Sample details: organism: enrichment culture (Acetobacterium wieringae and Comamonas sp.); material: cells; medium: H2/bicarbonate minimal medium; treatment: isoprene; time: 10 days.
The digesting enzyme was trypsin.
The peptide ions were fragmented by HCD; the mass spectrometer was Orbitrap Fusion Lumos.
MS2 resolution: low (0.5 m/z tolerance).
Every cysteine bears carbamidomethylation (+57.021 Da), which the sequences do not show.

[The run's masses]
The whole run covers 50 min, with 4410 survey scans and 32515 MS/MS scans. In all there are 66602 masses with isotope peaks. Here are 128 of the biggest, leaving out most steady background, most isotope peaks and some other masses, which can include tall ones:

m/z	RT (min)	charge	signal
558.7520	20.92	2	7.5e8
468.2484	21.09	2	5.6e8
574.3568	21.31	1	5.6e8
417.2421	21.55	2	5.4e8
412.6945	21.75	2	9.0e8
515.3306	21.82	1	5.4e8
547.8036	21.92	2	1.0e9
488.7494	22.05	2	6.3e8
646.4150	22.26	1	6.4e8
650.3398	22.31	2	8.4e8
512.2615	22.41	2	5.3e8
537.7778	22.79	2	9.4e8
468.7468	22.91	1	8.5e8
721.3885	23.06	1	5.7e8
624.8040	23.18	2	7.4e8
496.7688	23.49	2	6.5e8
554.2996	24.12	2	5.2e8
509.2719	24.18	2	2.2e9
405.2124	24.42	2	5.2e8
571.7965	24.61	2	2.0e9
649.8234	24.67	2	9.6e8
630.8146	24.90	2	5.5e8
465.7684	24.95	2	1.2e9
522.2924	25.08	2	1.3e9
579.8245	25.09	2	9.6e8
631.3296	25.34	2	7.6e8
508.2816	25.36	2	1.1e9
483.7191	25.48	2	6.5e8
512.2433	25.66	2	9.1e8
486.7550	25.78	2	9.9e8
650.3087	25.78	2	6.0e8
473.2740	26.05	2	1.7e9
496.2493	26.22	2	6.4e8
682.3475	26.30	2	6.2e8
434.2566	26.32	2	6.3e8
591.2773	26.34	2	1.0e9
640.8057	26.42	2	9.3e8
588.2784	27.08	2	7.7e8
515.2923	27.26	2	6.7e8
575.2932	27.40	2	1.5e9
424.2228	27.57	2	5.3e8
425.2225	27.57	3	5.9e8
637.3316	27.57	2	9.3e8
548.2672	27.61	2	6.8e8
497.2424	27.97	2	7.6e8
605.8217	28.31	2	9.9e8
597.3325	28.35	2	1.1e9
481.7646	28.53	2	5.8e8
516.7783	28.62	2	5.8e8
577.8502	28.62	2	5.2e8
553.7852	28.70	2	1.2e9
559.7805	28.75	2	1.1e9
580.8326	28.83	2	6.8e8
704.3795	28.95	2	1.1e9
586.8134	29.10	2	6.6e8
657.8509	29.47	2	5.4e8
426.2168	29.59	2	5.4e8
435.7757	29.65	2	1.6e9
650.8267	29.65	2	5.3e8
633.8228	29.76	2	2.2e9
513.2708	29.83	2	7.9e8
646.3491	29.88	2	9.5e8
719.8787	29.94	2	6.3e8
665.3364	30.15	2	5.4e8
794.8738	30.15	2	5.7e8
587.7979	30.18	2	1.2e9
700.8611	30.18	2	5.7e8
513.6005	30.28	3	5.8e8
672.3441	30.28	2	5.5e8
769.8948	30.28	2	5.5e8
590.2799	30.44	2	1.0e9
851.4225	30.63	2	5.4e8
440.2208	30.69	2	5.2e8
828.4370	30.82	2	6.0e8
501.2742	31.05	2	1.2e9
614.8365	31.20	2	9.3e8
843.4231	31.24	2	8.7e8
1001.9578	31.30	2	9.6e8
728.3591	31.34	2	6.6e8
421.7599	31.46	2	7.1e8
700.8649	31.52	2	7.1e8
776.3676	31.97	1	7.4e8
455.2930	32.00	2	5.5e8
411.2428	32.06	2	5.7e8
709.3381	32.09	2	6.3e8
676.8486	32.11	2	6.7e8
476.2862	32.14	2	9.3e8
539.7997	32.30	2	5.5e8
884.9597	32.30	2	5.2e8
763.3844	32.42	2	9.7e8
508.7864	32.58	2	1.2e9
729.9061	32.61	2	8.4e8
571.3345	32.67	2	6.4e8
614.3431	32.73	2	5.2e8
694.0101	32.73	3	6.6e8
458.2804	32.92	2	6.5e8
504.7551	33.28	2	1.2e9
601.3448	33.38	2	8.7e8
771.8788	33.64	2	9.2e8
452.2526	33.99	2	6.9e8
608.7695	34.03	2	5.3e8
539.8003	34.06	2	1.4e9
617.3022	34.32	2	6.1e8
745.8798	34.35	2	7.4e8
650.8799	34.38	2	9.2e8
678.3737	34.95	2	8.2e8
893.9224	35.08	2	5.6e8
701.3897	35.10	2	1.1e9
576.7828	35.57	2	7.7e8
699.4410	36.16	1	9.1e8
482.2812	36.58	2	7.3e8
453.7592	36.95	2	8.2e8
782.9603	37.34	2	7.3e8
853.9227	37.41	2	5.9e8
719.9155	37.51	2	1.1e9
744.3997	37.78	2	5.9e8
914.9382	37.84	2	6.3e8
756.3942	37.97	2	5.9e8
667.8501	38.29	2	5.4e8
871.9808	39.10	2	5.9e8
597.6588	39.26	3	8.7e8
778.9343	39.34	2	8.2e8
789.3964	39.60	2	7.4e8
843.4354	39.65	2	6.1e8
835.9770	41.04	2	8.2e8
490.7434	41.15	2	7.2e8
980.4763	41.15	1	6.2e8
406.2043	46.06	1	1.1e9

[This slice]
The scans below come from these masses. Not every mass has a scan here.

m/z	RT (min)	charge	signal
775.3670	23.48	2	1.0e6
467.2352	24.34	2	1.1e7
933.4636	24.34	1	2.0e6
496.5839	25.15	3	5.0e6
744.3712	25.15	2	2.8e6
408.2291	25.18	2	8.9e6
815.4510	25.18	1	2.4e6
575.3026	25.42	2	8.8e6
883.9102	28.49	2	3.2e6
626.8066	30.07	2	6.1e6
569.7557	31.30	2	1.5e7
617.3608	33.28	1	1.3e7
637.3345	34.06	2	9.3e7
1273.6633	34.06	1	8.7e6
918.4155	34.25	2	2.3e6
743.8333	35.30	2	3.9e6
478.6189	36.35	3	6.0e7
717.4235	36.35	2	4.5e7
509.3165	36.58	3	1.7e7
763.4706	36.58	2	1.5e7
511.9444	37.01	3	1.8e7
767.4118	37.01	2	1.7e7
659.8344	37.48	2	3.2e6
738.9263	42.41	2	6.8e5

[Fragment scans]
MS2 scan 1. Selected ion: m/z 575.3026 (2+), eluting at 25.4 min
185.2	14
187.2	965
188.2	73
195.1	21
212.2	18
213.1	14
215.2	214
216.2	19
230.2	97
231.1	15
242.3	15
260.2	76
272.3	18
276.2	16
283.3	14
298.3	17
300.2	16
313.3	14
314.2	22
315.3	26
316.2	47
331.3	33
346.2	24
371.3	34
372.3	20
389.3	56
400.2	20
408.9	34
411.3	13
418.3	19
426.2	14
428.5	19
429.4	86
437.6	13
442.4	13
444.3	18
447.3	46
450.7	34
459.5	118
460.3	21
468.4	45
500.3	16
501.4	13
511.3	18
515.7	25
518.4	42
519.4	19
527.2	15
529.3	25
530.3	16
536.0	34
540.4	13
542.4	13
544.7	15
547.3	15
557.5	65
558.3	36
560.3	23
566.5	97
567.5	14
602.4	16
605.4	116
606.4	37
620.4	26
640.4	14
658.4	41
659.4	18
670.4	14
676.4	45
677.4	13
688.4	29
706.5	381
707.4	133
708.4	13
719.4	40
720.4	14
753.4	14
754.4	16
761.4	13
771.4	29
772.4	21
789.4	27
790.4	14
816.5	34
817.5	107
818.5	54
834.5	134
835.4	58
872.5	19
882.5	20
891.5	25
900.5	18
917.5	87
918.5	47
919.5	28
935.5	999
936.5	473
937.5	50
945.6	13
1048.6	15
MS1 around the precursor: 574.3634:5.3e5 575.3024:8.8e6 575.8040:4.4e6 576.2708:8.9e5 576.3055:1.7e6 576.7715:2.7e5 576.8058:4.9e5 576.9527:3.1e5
Ions assigned:
ion	m/z
y2	260.2
y3	389.3
y4	518.4
y5	605.4
y6	706.5
y7	834.5
y8	935.5
y8++	468.4
b2	215.2
b3	316.2
y3-H2O	371.3
y6-H2O	688.4
y7-H2O	816.5
y7-NH3	817.5
y8-H2O	917.5
y8-H2O++	459.5
a2	187.2
precursor-H2O++	566.5
y4 isotope	519.4
y5 isotope	606.4
y6 isotope	707.4
y7-NH3 isotope	818.5
y7 isotope	835.4
y8 isotope	936.5
ID: TITQTSEELK (prob. 99%)

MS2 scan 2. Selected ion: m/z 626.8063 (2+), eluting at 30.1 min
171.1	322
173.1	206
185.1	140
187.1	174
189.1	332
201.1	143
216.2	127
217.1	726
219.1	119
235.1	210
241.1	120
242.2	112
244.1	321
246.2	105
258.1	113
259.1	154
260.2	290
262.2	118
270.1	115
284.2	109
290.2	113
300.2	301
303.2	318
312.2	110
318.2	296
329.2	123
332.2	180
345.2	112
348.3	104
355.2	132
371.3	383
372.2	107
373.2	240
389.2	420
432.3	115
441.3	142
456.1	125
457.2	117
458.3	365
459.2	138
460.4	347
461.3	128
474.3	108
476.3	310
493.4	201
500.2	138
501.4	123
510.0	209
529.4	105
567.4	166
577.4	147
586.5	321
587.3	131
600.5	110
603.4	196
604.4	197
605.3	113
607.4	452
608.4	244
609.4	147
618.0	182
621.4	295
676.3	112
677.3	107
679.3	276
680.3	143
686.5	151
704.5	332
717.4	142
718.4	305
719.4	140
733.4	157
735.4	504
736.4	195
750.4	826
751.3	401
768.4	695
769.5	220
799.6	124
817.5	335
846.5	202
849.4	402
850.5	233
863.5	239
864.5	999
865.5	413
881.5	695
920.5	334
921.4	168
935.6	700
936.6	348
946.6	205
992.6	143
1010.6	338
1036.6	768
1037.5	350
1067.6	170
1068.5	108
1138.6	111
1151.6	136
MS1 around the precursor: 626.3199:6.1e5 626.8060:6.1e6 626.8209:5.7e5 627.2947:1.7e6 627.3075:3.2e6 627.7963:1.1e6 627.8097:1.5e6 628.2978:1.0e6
Ions assigned:
ion	m/z
y2	260.2
y4	460.4
y5	607.4
y6	735.4
y7	864.5
y8	935.6
y9	1036.6
y10	1151.6
b2	217.1
b3	318.2
y6-H2O	717.4
b3-H2O	300.2
b4-H2O	371.3
b5-H2O	500.2
a2	189.1
a3	290.2
b4 or y3	389.2
y7-H2O or b8-H2O	846.5
precursor-H2O++	618.0
y4 isotope	461.3
y6 isotope	736.4
y7 isotope	865.5
y8 isotope	936.6
y9 isotope	1037.5
ID: TDTAEQFAEIK (prob. 99%)

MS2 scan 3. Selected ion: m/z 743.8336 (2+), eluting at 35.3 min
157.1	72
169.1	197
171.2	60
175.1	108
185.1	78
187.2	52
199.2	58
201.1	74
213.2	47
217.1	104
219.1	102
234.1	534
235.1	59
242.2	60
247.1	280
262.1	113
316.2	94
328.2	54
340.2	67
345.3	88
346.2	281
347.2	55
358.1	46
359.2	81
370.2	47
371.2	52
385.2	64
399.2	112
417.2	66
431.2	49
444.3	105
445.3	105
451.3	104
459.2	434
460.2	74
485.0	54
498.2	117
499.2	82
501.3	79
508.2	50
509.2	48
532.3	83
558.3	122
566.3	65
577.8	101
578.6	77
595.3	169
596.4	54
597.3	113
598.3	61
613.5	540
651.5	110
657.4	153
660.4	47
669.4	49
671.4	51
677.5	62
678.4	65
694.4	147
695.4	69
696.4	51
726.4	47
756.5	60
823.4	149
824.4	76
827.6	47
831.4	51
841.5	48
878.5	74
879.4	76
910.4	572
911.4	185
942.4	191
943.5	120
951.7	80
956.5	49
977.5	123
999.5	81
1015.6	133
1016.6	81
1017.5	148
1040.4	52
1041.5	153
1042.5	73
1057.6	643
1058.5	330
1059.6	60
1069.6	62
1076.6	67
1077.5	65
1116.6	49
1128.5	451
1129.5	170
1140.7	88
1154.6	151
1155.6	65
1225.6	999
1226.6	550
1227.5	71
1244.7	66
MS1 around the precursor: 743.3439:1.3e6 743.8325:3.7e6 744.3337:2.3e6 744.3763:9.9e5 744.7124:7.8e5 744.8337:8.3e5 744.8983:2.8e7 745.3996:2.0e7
Ions assigned:
ion	m/z
y1	175.1
y3	451.3
y4	566.3
y5	694.4
y6	823.4
y7	910.4
y8	1057.6
y9	1128.5
y10	1225.6
y10++	613.5
b2	262.1
b3	359.2
y1-H2O	157.1
y8-NH3	1040.4
a2	234.1
y5 isotope	695.4
y6 isotope	824.4
y7 isotope	911.4
y8 isotope	1058.5
y9 isotope	1129.5
y10 isotope	1226.6
ID: NFPAFSEQDFER (prob. 99%)

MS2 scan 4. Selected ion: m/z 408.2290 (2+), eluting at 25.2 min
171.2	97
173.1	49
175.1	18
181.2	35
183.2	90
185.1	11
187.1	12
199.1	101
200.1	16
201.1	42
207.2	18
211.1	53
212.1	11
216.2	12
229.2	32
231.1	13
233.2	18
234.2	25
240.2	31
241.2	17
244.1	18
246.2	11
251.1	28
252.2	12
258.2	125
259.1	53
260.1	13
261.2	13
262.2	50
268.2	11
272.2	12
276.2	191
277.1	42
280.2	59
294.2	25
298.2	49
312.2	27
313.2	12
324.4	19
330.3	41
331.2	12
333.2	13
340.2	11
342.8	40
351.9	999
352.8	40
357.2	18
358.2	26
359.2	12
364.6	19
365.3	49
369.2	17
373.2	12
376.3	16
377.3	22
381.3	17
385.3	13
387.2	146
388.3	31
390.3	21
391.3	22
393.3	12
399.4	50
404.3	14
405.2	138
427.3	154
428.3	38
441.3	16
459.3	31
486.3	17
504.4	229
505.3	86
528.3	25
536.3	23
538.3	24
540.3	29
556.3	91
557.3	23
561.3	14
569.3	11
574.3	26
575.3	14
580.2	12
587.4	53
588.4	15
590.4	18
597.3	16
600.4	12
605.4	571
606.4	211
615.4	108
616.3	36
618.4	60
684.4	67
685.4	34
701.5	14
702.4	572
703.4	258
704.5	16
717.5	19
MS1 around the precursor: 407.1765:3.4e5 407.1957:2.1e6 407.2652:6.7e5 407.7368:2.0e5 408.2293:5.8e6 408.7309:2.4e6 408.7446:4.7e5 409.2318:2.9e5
Ions assigned:
ion	m/z
y2	276.2
y3	405.2
y4	504.4
y5	605.4
y6	702.4
y6++	351.9
b2	211.1
b3	312.2
b5	540.3
y2-H2O	258.2
y3-H2O	387.2
y5-H2O	587.4
y6-H2O	684.4
b3-H2O	294.2
a2	183.2
y4 isotope	505.3
y5 isotope	606.4
y6 isotope	703.4
ID: LPTVEEK (prob. 85%)

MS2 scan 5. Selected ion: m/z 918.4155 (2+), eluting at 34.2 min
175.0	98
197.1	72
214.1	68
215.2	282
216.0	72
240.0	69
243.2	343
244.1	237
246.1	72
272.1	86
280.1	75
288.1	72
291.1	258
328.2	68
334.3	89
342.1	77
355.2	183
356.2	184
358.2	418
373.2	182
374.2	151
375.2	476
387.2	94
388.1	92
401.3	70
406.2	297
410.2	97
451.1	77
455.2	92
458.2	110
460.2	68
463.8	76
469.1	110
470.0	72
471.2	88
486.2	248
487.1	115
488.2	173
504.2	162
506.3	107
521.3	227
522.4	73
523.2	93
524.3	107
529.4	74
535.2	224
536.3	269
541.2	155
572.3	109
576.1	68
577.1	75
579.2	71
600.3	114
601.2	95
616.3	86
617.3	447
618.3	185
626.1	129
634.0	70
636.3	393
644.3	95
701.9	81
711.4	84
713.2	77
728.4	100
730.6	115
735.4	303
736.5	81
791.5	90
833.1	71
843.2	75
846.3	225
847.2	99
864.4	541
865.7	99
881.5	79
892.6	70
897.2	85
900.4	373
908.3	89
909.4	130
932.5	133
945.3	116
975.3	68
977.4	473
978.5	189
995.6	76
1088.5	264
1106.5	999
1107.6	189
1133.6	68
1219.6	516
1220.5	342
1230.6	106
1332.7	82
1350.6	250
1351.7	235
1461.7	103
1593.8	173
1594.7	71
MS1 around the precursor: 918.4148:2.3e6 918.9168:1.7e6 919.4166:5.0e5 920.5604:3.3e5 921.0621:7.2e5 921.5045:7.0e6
Ions assigned:
ion	m/z
y3	291.1
y4	406.2
y5	521.3
y6	636.3
y7	735.4
y8	864.4
y9	977.4
y10	1106.5
y11	1219.6
y12	1350.6
y14	1593.8
b2	243.2
b3	358.2
b4	486.2
b5	617.3
y5-NH3	504.2
y8-H2O	846.3
y10-H2O	1088.5
y13-NH3	1461.7
b5-NH3	600.3
b6-NH3	713.2
a2	215.2
a4	458.2
precursor-H2O++	909.4
y5 isotope	522.4
y7 isotope	736.5
y8-H2O isotope	847.2
y9 isotope	978.5
y10 isotope	1107.6
y11 isotope	1220.5
y12 isotope	1351.7
y14 isotope	1594.7
ID: LEDQMIEIEVDDDGSK (prob. 99%)

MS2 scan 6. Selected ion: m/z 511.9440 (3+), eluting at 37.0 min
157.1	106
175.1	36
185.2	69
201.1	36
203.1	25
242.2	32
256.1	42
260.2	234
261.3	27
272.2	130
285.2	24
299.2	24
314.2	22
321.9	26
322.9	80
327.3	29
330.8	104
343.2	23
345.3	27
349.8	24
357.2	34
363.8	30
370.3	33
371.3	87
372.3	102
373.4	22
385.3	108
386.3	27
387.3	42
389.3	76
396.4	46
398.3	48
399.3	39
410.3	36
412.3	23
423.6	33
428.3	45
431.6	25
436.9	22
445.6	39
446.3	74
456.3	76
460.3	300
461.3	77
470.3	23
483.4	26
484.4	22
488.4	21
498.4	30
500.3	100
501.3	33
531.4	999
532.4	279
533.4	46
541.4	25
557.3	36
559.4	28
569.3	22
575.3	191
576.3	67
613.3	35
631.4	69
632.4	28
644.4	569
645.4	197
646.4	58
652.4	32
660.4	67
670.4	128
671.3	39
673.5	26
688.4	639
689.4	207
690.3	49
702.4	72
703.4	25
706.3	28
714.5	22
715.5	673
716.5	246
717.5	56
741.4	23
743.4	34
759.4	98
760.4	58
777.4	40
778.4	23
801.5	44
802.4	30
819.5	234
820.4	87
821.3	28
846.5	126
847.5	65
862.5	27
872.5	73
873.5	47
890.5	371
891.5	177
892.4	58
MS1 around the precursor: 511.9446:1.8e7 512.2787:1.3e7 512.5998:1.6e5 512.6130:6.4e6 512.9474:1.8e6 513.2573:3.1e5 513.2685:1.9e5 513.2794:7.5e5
Ions assigned:
ion	m/z
y2	260.2
y3	389.3
y4	460.3
y5	531.4
y6	644.4
y7	715.5
y8	846.5
b4	446.3
b5	575.3
b6	688.4
b7	819.5
b8	890.5
y3-H2O	371.3
y3-NH3	372.3
b5-H2O	557.3
b6-H2O	670.4
y3-NH3 isotope	373.4
y4 isotope	461.3
y5 isotope	532.4
b5 isotope	576.3
y6 isotope	645.4
b6-H2O isotope	671.3
b6 isotope	689.4
y7 isotope	716.5
b7 isotope	820.4
y8 isotope	847.5
b8 isotope	891.5
ID: STKEELMAIAAELK (prob. 99%)

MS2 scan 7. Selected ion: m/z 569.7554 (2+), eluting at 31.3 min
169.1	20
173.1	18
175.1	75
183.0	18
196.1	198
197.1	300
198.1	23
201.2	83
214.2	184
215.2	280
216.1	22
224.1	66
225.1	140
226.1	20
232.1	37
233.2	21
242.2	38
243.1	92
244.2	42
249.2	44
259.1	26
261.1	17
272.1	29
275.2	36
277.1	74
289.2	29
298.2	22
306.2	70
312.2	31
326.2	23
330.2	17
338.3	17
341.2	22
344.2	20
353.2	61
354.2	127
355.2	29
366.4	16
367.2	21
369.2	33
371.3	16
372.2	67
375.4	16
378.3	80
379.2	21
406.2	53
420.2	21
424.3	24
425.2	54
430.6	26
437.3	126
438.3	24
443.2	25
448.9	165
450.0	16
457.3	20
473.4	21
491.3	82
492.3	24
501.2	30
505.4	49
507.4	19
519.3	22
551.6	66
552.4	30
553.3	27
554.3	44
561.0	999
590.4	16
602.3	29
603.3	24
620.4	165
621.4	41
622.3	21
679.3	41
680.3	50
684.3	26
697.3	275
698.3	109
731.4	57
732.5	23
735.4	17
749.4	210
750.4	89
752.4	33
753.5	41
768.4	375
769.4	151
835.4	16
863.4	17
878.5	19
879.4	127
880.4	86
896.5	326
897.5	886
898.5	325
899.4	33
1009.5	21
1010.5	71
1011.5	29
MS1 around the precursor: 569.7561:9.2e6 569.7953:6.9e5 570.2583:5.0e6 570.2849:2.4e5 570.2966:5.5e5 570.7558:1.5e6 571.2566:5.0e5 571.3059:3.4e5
Ions assigned:
ion	m/z
y1	175.1
y2	306.2
y3	437.3
y5	697.3
y6	768.4
y7	897.5
y8	1010.5
b2	242.2
y2-NH3	289.2
y3-NH3	420.2
y5-H2O	679.3
y5-NH3	680.3
y7-H2O	879.4
b2-H2O	224.1
b2-NH3	225.1
b3-H2O	353.2
b3-NH3	354.2
b4-H2O	424.3
b4-NH3	425.2
b5-NH3	554.3
b6-H2O	684.3
a2	214.2
precursor-H2O++	561.0
b3-NH3 isotope	355.2
y3 isotope	438.3
y5 isotope	698.3
y6 isotope	769.4
y7-H2O isotope	880.4
y7 isotope	898.5
y8 isotope	1011.5
ID: QIEAEMMMR (prob. 99%)

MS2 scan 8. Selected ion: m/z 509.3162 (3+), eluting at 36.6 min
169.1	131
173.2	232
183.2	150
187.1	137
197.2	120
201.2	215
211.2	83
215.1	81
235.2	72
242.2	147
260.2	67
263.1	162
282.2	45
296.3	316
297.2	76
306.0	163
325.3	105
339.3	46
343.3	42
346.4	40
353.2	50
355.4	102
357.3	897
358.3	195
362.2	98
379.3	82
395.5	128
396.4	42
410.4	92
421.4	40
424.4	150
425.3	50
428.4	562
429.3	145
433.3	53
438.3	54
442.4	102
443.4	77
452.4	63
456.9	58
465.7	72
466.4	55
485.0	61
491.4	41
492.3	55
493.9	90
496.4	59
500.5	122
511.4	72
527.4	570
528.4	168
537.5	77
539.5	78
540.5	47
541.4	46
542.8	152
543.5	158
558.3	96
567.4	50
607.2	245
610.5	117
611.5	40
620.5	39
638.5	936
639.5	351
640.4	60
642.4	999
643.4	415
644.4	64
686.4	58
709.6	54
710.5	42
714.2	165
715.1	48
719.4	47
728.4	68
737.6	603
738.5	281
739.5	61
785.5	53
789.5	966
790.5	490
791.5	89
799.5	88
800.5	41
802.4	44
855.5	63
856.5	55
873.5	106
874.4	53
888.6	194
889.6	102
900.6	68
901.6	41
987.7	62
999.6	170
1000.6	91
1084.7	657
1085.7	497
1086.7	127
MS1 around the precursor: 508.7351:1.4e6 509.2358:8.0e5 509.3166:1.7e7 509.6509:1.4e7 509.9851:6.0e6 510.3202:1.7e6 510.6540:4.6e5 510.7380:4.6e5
Ions assigned:
ion	m/z
y2	260.2
y3	357.3
y4	428.4
y5	527.4
y6	642.4
y7	789.5
y7++	395.5
y8	888.6
y9	987.7
y10	1084.7
y10++	542.8
y11++	607.2
y13++	714.2
b2	201.2
b4	442.4
b5	539.5
b6	638.5
b7	737.6
b9	999.6
b9++	500.5
y2-H2O	242.2
y3-H2O	339.3
y4-H2O	410.4
b2-H2O	183.2
b3-H2O	296.3
b4-H2O	424.4
b6-H2O	620.5
a2	173.2
a5	511.4
a6	610.5
y3 isotope	358.3
y4 isotope	429.3
y5 isotope	528.4
b6 isotope	639.5
y6 isotope	643.4
b7 isotope	738.5
y7 isotope	790.5
y8 isotope	889.6
b9 isotope	1000.6
y10 isotope	1085.7
ID: VTLKPVVFDVAPIK (prob. 99%)

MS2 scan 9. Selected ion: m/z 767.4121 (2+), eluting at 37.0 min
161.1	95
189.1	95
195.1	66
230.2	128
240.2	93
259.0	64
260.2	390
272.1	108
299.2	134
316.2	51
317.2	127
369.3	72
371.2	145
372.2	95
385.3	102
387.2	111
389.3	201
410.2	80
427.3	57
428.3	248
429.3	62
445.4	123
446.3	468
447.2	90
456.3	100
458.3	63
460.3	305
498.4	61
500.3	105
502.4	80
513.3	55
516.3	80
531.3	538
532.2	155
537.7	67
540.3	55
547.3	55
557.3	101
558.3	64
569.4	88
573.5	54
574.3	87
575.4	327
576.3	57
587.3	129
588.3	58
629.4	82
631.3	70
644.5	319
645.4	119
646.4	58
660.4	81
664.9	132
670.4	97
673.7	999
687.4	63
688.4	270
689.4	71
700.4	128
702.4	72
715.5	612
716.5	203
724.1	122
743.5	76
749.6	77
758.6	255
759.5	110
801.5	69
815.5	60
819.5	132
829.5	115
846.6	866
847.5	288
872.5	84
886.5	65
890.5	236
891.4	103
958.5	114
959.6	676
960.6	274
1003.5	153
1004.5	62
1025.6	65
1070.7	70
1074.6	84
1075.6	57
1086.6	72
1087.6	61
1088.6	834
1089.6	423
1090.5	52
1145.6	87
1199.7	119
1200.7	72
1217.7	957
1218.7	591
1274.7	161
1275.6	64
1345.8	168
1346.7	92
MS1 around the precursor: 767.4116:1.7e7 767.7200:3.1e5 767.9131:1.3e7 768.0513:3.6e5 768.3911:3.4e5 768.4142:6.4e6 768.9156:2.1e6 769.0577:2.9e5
The same neutral mass as scan 6, in a different charge state and at about the same time. Recurring here: that scan's b8, y2, y3, y4, y5, y6, y7 and y8.
Ions assigned:
ion	m/z
y2	260.2
y3	389.3
y4	460.3
y5	531.3
y6	644.5
y7	715.5
y8	846.6
y9	959.6
y10	1088.6
y11	1217.7
y12	1345.8
y12++	673.7
y13++	724.1
b2	189.1
b3	317.2
b4	446.3
b5	575.4
b6	688.4
b7	819.5
b8	890.5
b9	1003.5
b10	1074.6
b11	1145.6
b12	1274.7
y3-H2O	371.2
y5-H2O	513.3
y8-NH3	829.5
y10-H2O	1070.7
b3-H2O	299.2
b4-H2O	428.3
b5-H2O	557.3
b6-H2O	670.4
b7-H2O	801.5
b8-H2O	872.5
a2	161.1
a5	547.3
a6	660.4
precursor-H2O++	758.6
b4 isotope	447.2
y5 isotope	532.2
b5 isotope	576.3
y6 isotope	645.4
b6 isotope	689.4
y7 isotope	716.5
y8 isotope	847.5
b8 isotope	891.4
y9 isotope	960.6
b9 isotope	1004.5
b10 isotope	1075.6
y10 isotope	1089.6
y11 isotope	1218.7
b12 isotope	1275.6
y12 isotope	1346.7
ID: STKEELMAIAAELK (prob. 99%)

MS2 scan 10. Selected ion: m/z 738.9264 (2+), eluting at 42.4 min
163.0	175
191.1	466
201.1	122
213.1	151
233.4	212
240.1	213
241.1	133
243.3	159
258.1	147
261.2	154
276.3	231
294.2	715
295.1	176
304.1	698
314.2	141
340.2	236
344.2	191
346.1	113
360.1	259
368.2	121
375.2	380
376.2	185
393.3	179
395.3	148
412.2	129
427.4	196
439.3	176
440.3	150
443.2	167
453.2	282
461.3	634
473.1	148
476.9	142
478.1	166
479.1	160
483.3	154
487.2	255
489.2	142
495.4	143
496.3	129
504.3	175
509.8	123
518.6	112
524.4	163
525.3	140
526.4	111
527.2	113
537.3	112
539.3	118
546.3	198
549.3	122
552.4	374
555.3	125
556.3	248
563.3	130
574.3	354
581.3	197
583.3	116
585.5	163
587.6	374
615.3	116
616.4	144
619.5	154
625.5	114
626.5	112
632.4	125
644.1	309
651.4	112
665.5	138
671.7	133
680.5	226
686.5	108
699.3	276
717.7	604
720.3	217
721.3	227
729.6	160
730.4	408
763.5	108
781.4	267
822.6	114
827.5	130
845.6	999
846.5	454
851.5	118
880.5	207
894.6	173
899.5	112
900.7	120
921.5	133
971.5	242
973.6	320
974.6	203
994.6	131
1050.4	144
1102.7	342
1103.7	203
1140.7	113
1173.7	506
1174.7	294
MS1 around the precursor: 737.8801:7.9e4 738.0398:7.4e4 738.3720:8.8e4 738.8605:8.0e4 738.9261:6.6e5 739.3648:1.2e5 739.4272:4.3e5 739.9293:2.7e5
Ions assigned:
ion	m/z
y2	294.2
y3	393.3
y5	619.5
y7	845.6
y8	973.6
y9	1102.7
y10	1173.7
y10++	587.6
y11++	644.1
b1	191.1
b2	304.1
b3	375.2
b4	504.3
b5	632.4
b8	971.5
y7-H2O	827.5
b5-NH3	615.3
a1	163.0
a2 or y2-H2O	276.3
y7 isotope	846.5
y8 isotope	974.6
y9 isotope	1103.7
y10 isotope	1174.7
ID: [+43.0058]-FLAEKPELLVFK (prob. 90%)

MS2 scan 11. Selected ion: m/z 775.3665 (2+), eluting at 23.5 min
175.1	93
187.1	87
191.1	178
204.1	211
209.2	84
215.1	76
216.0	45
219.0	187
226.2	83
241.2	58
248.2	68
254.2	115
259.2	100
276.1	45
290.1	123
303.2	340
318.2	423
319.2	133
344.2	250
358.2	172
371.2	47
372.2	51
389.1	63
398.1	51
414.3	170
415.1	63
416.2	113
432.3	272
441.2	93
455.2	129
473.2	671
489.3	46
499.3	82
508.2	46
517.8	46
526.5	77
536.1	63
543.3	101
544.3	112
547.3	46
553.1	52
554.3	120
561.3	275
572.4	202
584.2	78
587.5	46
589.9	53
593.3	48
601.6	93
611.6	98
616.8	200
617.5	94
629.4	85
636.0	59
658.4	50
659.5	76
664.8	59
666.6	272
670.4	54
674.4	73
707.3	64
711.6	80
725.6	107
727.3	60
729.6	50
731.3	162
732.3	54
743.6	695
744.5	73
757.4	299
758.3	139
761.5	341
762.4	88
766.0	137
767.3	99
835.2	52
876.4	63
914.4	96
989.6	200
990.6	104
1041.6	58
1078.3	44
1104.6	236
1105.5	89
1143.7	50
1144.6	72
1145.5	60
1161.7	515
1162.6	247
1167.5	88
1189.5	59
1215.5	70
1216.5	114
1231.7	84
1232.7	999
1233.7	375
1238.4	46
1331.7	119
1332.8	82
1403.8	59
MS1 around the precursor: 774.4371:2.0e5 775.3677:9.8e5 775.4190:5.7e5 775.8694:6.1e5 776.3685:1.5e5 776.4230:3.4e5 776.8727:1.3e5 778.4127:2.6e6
Ions assigned:
ion	m/z
y2	248.2
y7	761.5
y8	876.4
y9	989.6
y10	1104.6
y11	1161.7
y12	1232.7
y13	1331.7
y13++	666.6
b2	219.0
b3	318.2
b4	389.1
b6	561.3
b7	674.4
b12	1231.7
b14	1403.8
y4-H2O	416.2
y5-H2O	473.2
y6-H2O	629.4
y11-H2O	1143.7
y11-NH3	1144.6
b4-H2O	371.2
b6-H2O	543.3
b10-H2O	1041.6
a2	191.1
y7 isotope	762.4
y9 isotope	990.6
y10 isotope	1105.5
y11-NH3 isotope	1145.5
y11 isotope	1162.6
y12 isotope	1233.7
y13 isotope	1332.8
ID: M[+15.9949]AVAGDLDNRGDATK (prob. 99%)

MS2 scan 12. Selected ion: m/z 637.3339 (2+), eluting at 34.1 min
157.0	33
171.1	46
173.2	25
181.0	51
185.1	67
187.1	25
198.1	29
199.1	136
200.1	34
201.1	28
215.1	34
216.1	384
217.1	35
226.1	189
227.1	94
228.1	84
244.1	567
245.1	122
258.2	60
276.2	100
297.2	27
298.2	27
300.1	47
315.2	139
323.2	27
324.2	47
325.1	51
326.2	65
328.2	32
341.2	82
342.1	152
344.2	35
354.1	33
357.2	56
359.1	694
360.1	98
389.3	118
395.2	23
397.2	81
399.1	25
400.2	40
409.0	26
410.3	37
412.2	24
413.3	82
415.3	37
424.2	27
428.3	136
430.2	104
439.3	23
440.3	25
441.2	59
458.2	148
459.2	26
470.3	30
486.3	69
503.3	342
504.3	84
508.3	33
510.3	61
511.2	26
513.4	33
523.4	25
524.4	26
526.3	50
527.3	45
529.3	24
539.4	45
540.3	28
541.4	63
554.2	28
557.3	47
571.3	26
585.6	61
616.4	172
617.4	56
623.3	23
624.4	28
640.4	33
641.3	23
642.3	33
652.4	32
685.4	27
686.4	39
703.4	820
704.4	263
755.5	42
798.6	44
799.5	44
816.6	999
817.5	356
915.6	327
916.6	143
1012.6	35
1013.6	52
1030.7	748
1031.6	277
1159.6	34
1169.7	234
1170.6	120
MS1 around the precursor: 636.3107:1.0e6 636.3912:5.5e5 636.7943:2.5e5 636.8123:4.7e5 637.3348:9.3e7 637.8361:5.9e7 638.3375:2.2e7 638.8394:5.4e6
Ions assigned:
ion	m/z
y2	276.2
y3	389.3
y4	503.3
y5	616.4
y6	703.4
y7	816.6
y8	915.6
y9	1030.7
y10	1159.6
b2	244.1
b3	359.1
b4	458.2
b5	571.3
y2-H2O	258.2
y4-NH3	486.3
y6-H2O	685.4
y6-NH3	686.4
y7-H2O	798.6
y9-H2O	1012.6
y9-NH3	1013.6
b2-H2O	226.1
b3-H2O	341.2
b3-NH3	342.1
b4-H2O	440.3
b4-NH3	441.2
b5-NH3	554.2
a2	216.1
a4	430.2
b3 isotope	360.1
b4 isotope	459.2
y4 isotope	504.3
y5 isotope	617.4
y6 isotope	704.4
y7 isotope	817.5
y8 isotope	916.6
y9 isotope	1031.6
ID: NEDVLSINLEK (prob. 99%)

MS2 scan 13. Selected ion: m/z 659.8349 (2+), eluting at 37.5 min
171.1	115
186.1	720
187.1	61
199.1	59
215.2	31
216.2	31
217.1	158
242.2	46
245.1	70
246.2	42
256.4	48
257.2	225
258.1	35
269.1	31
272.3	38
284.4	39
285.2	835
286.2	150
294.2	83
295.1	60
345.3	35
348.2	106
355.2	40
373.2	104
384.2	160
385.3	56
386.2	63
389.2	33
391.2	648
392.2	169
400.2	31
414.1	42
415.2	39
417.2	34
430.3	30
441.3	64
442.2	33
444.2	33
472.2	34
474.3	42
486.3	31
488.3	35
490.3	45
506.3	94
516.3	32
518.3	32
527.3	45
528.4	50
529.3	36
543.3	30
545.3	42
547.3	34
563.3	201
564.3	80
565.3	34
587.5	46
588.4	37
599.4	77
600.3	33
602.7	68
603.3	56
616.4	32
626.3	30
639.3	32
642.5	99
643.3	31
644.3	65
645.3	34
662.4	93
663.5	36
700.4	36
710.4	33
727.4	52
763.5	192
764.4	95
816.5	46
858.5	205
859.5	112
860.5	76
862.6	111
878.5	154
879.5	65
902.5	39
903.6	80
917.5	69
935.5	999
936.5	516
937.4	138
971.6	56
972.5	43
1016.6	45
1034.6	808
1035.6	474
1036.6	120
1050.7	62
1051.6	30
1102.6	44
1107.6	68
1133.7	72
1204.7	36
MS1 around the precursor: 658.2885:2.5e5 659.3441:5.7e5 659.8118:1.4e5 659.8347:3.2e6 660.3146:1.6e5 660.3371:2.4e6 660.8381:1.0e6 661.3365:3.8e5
Ions assigned:
ion	m/z
y2	294.2
y3	391.2
y4	506.3
y5	563.3
y6	662.4
y7	763.5
y8	878.5
y9	935.5
y10	1034.6
y11	1133.7
y12	1204.7
b2	186.1
b3	285.2
b4	384.2
b5	441.3
y4-H2O	488.3
y5-H2O	545.3
y6-H2O	644.3
y9-H2O	917.5
y10-H2O	1016.6
b7-H2O	639.3
a3	257.2
y3-H2O or y7-H2O++	373.2
b4 isotope	385.3
y3 isotope	392.2
y5 isotope	564.3
y6 isotope	663.5
y7 isotope	764.4
y8 isotope	879.5
y9 isotope	936.5
y10 isotope	1035.6
ID: [+43.0058]-AAVVGDTVGDPFK (prob. 90%)

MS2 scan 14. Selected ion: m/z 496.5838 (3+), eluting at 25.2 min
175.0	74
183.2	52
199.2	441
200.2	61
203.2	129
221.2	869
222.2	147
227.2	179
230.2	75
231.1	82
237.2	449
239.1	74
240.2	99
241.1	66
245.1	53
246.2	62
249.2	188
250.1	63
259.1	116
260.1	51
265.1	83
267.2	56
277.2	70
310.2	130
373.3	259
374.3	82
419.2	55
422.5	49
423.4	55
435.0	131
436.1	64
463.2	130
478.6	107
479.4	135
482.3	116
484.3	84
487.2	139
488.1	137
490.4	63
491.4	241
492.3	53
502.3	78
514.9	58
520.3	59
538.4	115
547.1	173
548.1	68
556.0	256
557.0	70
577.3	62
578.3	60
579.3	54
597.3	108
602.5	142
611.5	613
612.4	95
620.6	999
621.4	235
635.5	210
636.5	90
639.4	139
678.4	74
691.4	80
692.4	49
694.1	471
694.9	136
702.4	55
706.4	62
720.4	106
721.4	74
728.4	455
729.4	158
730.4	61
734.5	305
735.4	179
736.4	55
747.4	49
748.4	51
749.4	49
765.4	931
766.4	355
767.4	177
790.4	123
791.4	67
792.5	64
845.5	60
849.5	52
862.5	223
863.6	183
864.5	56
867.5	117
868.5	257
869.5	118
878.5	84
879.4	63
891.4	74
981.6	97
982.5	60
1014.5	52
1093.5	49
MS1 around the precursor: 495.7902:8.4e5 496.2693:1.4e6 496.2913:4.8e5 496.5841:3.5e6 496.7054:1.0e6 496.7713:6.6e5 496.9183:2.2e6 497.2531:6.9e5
Ions assigned:
ion	m/z
y3	373.3
y4	502.3
y5	639.4
y7	868.5
y7++	435.0
y8	981.6
y8++	491.4
y9++	556.0
y10++	620.6
y11++	694.1
y11+++	463.2
b2	249.2
b7	849.5
y2-NH3	259.1
y4-H2O	484.3
y8-H2O++	482.3
y10-H2O++	611.5
b2-H2O	231.1
a2	221.2
y3 isotope	374.3
y7 isotope	869.5
y8 isotope	982.5
ID: TFEEITKHEPEK (prob. 99%)

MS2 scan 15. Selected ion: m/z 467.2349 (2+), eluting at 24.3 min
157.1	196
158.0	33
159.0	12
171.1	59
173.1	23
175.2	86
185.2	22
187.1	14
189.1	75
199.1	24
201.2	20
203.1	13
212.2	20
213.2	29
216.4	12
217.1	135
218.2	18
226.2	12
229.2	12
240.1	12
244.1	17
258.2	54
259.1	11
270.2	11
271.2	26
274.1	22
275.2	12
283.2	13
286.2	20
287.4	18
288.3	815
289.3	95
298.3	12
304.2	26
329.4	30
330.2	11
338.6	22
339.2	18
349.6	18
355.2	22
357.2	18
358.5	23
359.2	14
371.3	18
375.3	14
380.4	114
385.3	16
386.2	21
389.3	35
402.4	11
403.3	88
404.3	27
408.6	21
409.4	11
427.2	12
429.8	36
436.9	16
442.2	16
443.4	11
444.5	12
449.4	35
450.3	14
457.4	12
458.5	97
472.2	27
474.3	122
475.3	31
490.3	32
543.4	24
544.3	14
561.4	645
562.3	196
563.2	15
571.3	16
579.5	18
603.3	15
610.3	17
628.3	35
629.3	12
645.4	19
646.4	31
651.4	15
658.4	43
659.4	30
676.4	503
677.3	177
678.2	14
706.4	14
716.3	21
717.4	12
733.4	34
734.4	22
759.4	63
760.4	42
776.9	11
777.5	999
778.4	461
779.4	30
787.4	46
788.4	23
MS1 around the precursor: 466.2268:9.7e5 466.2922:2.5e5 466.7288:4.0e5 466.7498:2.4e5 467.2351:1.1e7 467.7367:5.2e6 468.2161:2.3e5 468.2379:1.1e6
Ions assigned:
ion	m/z
y1	175.2
y2	288.3
y3	403.3
y4	474.3
y5	561.4
y6	676.4
y7	777.5
y7++	389.3
b2	157.1
b3	258.2
b7	646.4
y2-NH3	271.2
y3-NH3	386.2
y5-H2O	543.4
y6-H2O	658.4
y7-H2O++	380.4
b4-H2O	355.2
b7-H2O	628.3
precursor-H2O++	458.5
y3 isotope	404.3
y4 isotope	475.3
y5 isotope	562.3
b7-H2O isotope	629.3
y6 isotope	677.3
y7 isotope	778.4
ID: GVTDSADIR (prob. 99%)

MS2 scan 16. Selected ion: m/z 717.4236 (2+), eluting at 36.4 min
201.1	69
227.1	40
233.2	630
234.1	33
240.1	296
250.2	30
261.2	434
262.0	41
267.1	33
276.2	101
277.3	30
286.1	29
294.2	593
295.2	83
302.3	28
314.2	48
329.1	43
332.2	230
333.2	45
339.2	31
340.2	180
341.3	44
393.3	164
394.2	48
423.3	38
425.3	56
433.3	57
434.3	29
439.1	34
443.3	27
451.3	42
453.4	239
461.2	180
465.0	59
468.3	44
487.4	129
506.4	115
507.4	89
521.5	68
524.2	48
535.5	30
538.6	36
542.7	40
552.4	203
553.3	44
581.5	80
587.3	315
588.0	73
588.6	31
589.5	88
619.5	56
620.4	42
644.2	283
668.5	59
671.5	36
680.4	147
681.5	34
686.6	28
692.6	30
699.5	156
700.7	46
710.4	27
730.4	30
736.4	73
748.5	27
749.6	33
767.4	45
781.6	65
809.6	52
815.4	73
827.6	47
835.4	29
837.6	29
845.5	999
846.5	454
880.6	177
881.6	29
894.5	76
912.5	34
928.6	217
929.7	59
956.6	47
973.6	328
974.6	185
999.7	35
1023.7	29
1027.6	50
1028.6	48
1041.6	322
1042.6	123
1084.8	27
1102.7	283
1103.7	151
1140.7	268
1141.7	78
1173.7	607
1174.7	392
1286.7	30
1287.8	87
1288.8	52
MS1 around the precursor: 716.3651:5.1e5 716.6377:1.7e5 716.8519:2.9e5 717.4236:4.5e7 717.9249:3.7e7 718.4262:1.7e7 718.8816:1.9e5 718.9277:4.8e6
Relative to scan 10, the neutral mass is about 43.01 Da lighter. The peaks in common include scan 10's y3, y5, y7, y8, y9, y10, y10++ and y11++. Shifted by that mass: scan 10's b2 to 261.2, b3 to 332.2, b4 to 461.2, b5 to 589.5, b8 to 928.6.
Ions assigned:
ion	m/z
y2	294.2
y3	393.3
y4	506.4
y5	619.5
y6	748.5
y7	845.5
y7++	423.3
y8	973.6
y8++	487.4
y9	1102.7
y10	1173.7
y10++	587.3
y11	1286.7
y11++	644.2
b2	261.2
b3	332.2
b4	461.2
b5	589.5
b7	815.4
b8	928.6
b9	1041.6
b10	1140.7
b11	1287.8
y2-H2O	276.2
y6-H2O	730.4
y7-H2O	827.6
y8-NH3	956.6
b3-H2O	314.2
b4-H2O	443.3
b6-H2O	668.5
b9-H2O	1023.7
a2	233.2
a4	433.3
y3 isotope	394.2
y7 isotope	846.5
b8 isotope	929.7
y8 isotope	974.6
b9 isotope	1042.6
y9 isotope	1103.7
b10 isotope	1141.7
y10 isotope	1174.7
b11 isotope	1288.8
ID: FLAEKPELLVFK (prob. 99%)

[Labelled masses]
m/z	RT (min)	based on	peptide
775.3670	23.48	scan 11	M[+15.9949]AVAGDLDNRGDATK
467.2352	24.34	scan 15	GVTDSADIR
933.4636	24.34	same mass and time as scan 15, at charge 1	GVTDSADIR
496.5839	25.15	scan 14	TFEEITKHEPEK
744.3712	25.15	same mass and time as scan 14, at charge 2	TFEEITKHEPEK
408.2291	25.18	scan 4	LPTVEEK
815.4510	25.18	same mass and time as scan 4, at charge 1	LPTVEEK
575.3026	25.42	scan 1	TITQTSEELK
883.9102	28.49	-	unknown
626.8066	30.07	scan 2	TDTAEQFAEIK
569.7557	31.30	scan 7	QIEAEMMMR
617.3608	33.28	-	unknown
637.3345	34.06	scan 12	NEDVLSINLEK
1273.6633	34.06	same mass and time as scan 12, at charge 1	NEDVLSINLEK
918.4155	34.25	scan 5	LEDQMIEIEVDDDGSK
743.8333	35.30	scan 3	NFPAFSEQDFER
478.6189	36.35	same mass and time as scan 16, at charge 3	FLAEKPELLVFK
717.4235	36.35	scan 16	FLAEKPELLVFK
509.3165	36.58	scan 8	VTLKPVVFDVAPIK
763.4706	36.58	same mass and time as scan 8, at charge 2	VTLKPVVFDVAPIK
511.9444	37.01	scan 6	STKEELMAIAAELK
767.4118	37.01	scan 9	STKEELMAIAAELK
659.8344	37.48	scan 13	[+43.0058]-AAVVGDTVGDPFK
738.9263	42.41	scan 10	[+43.0058]-FLAEKPELLVFK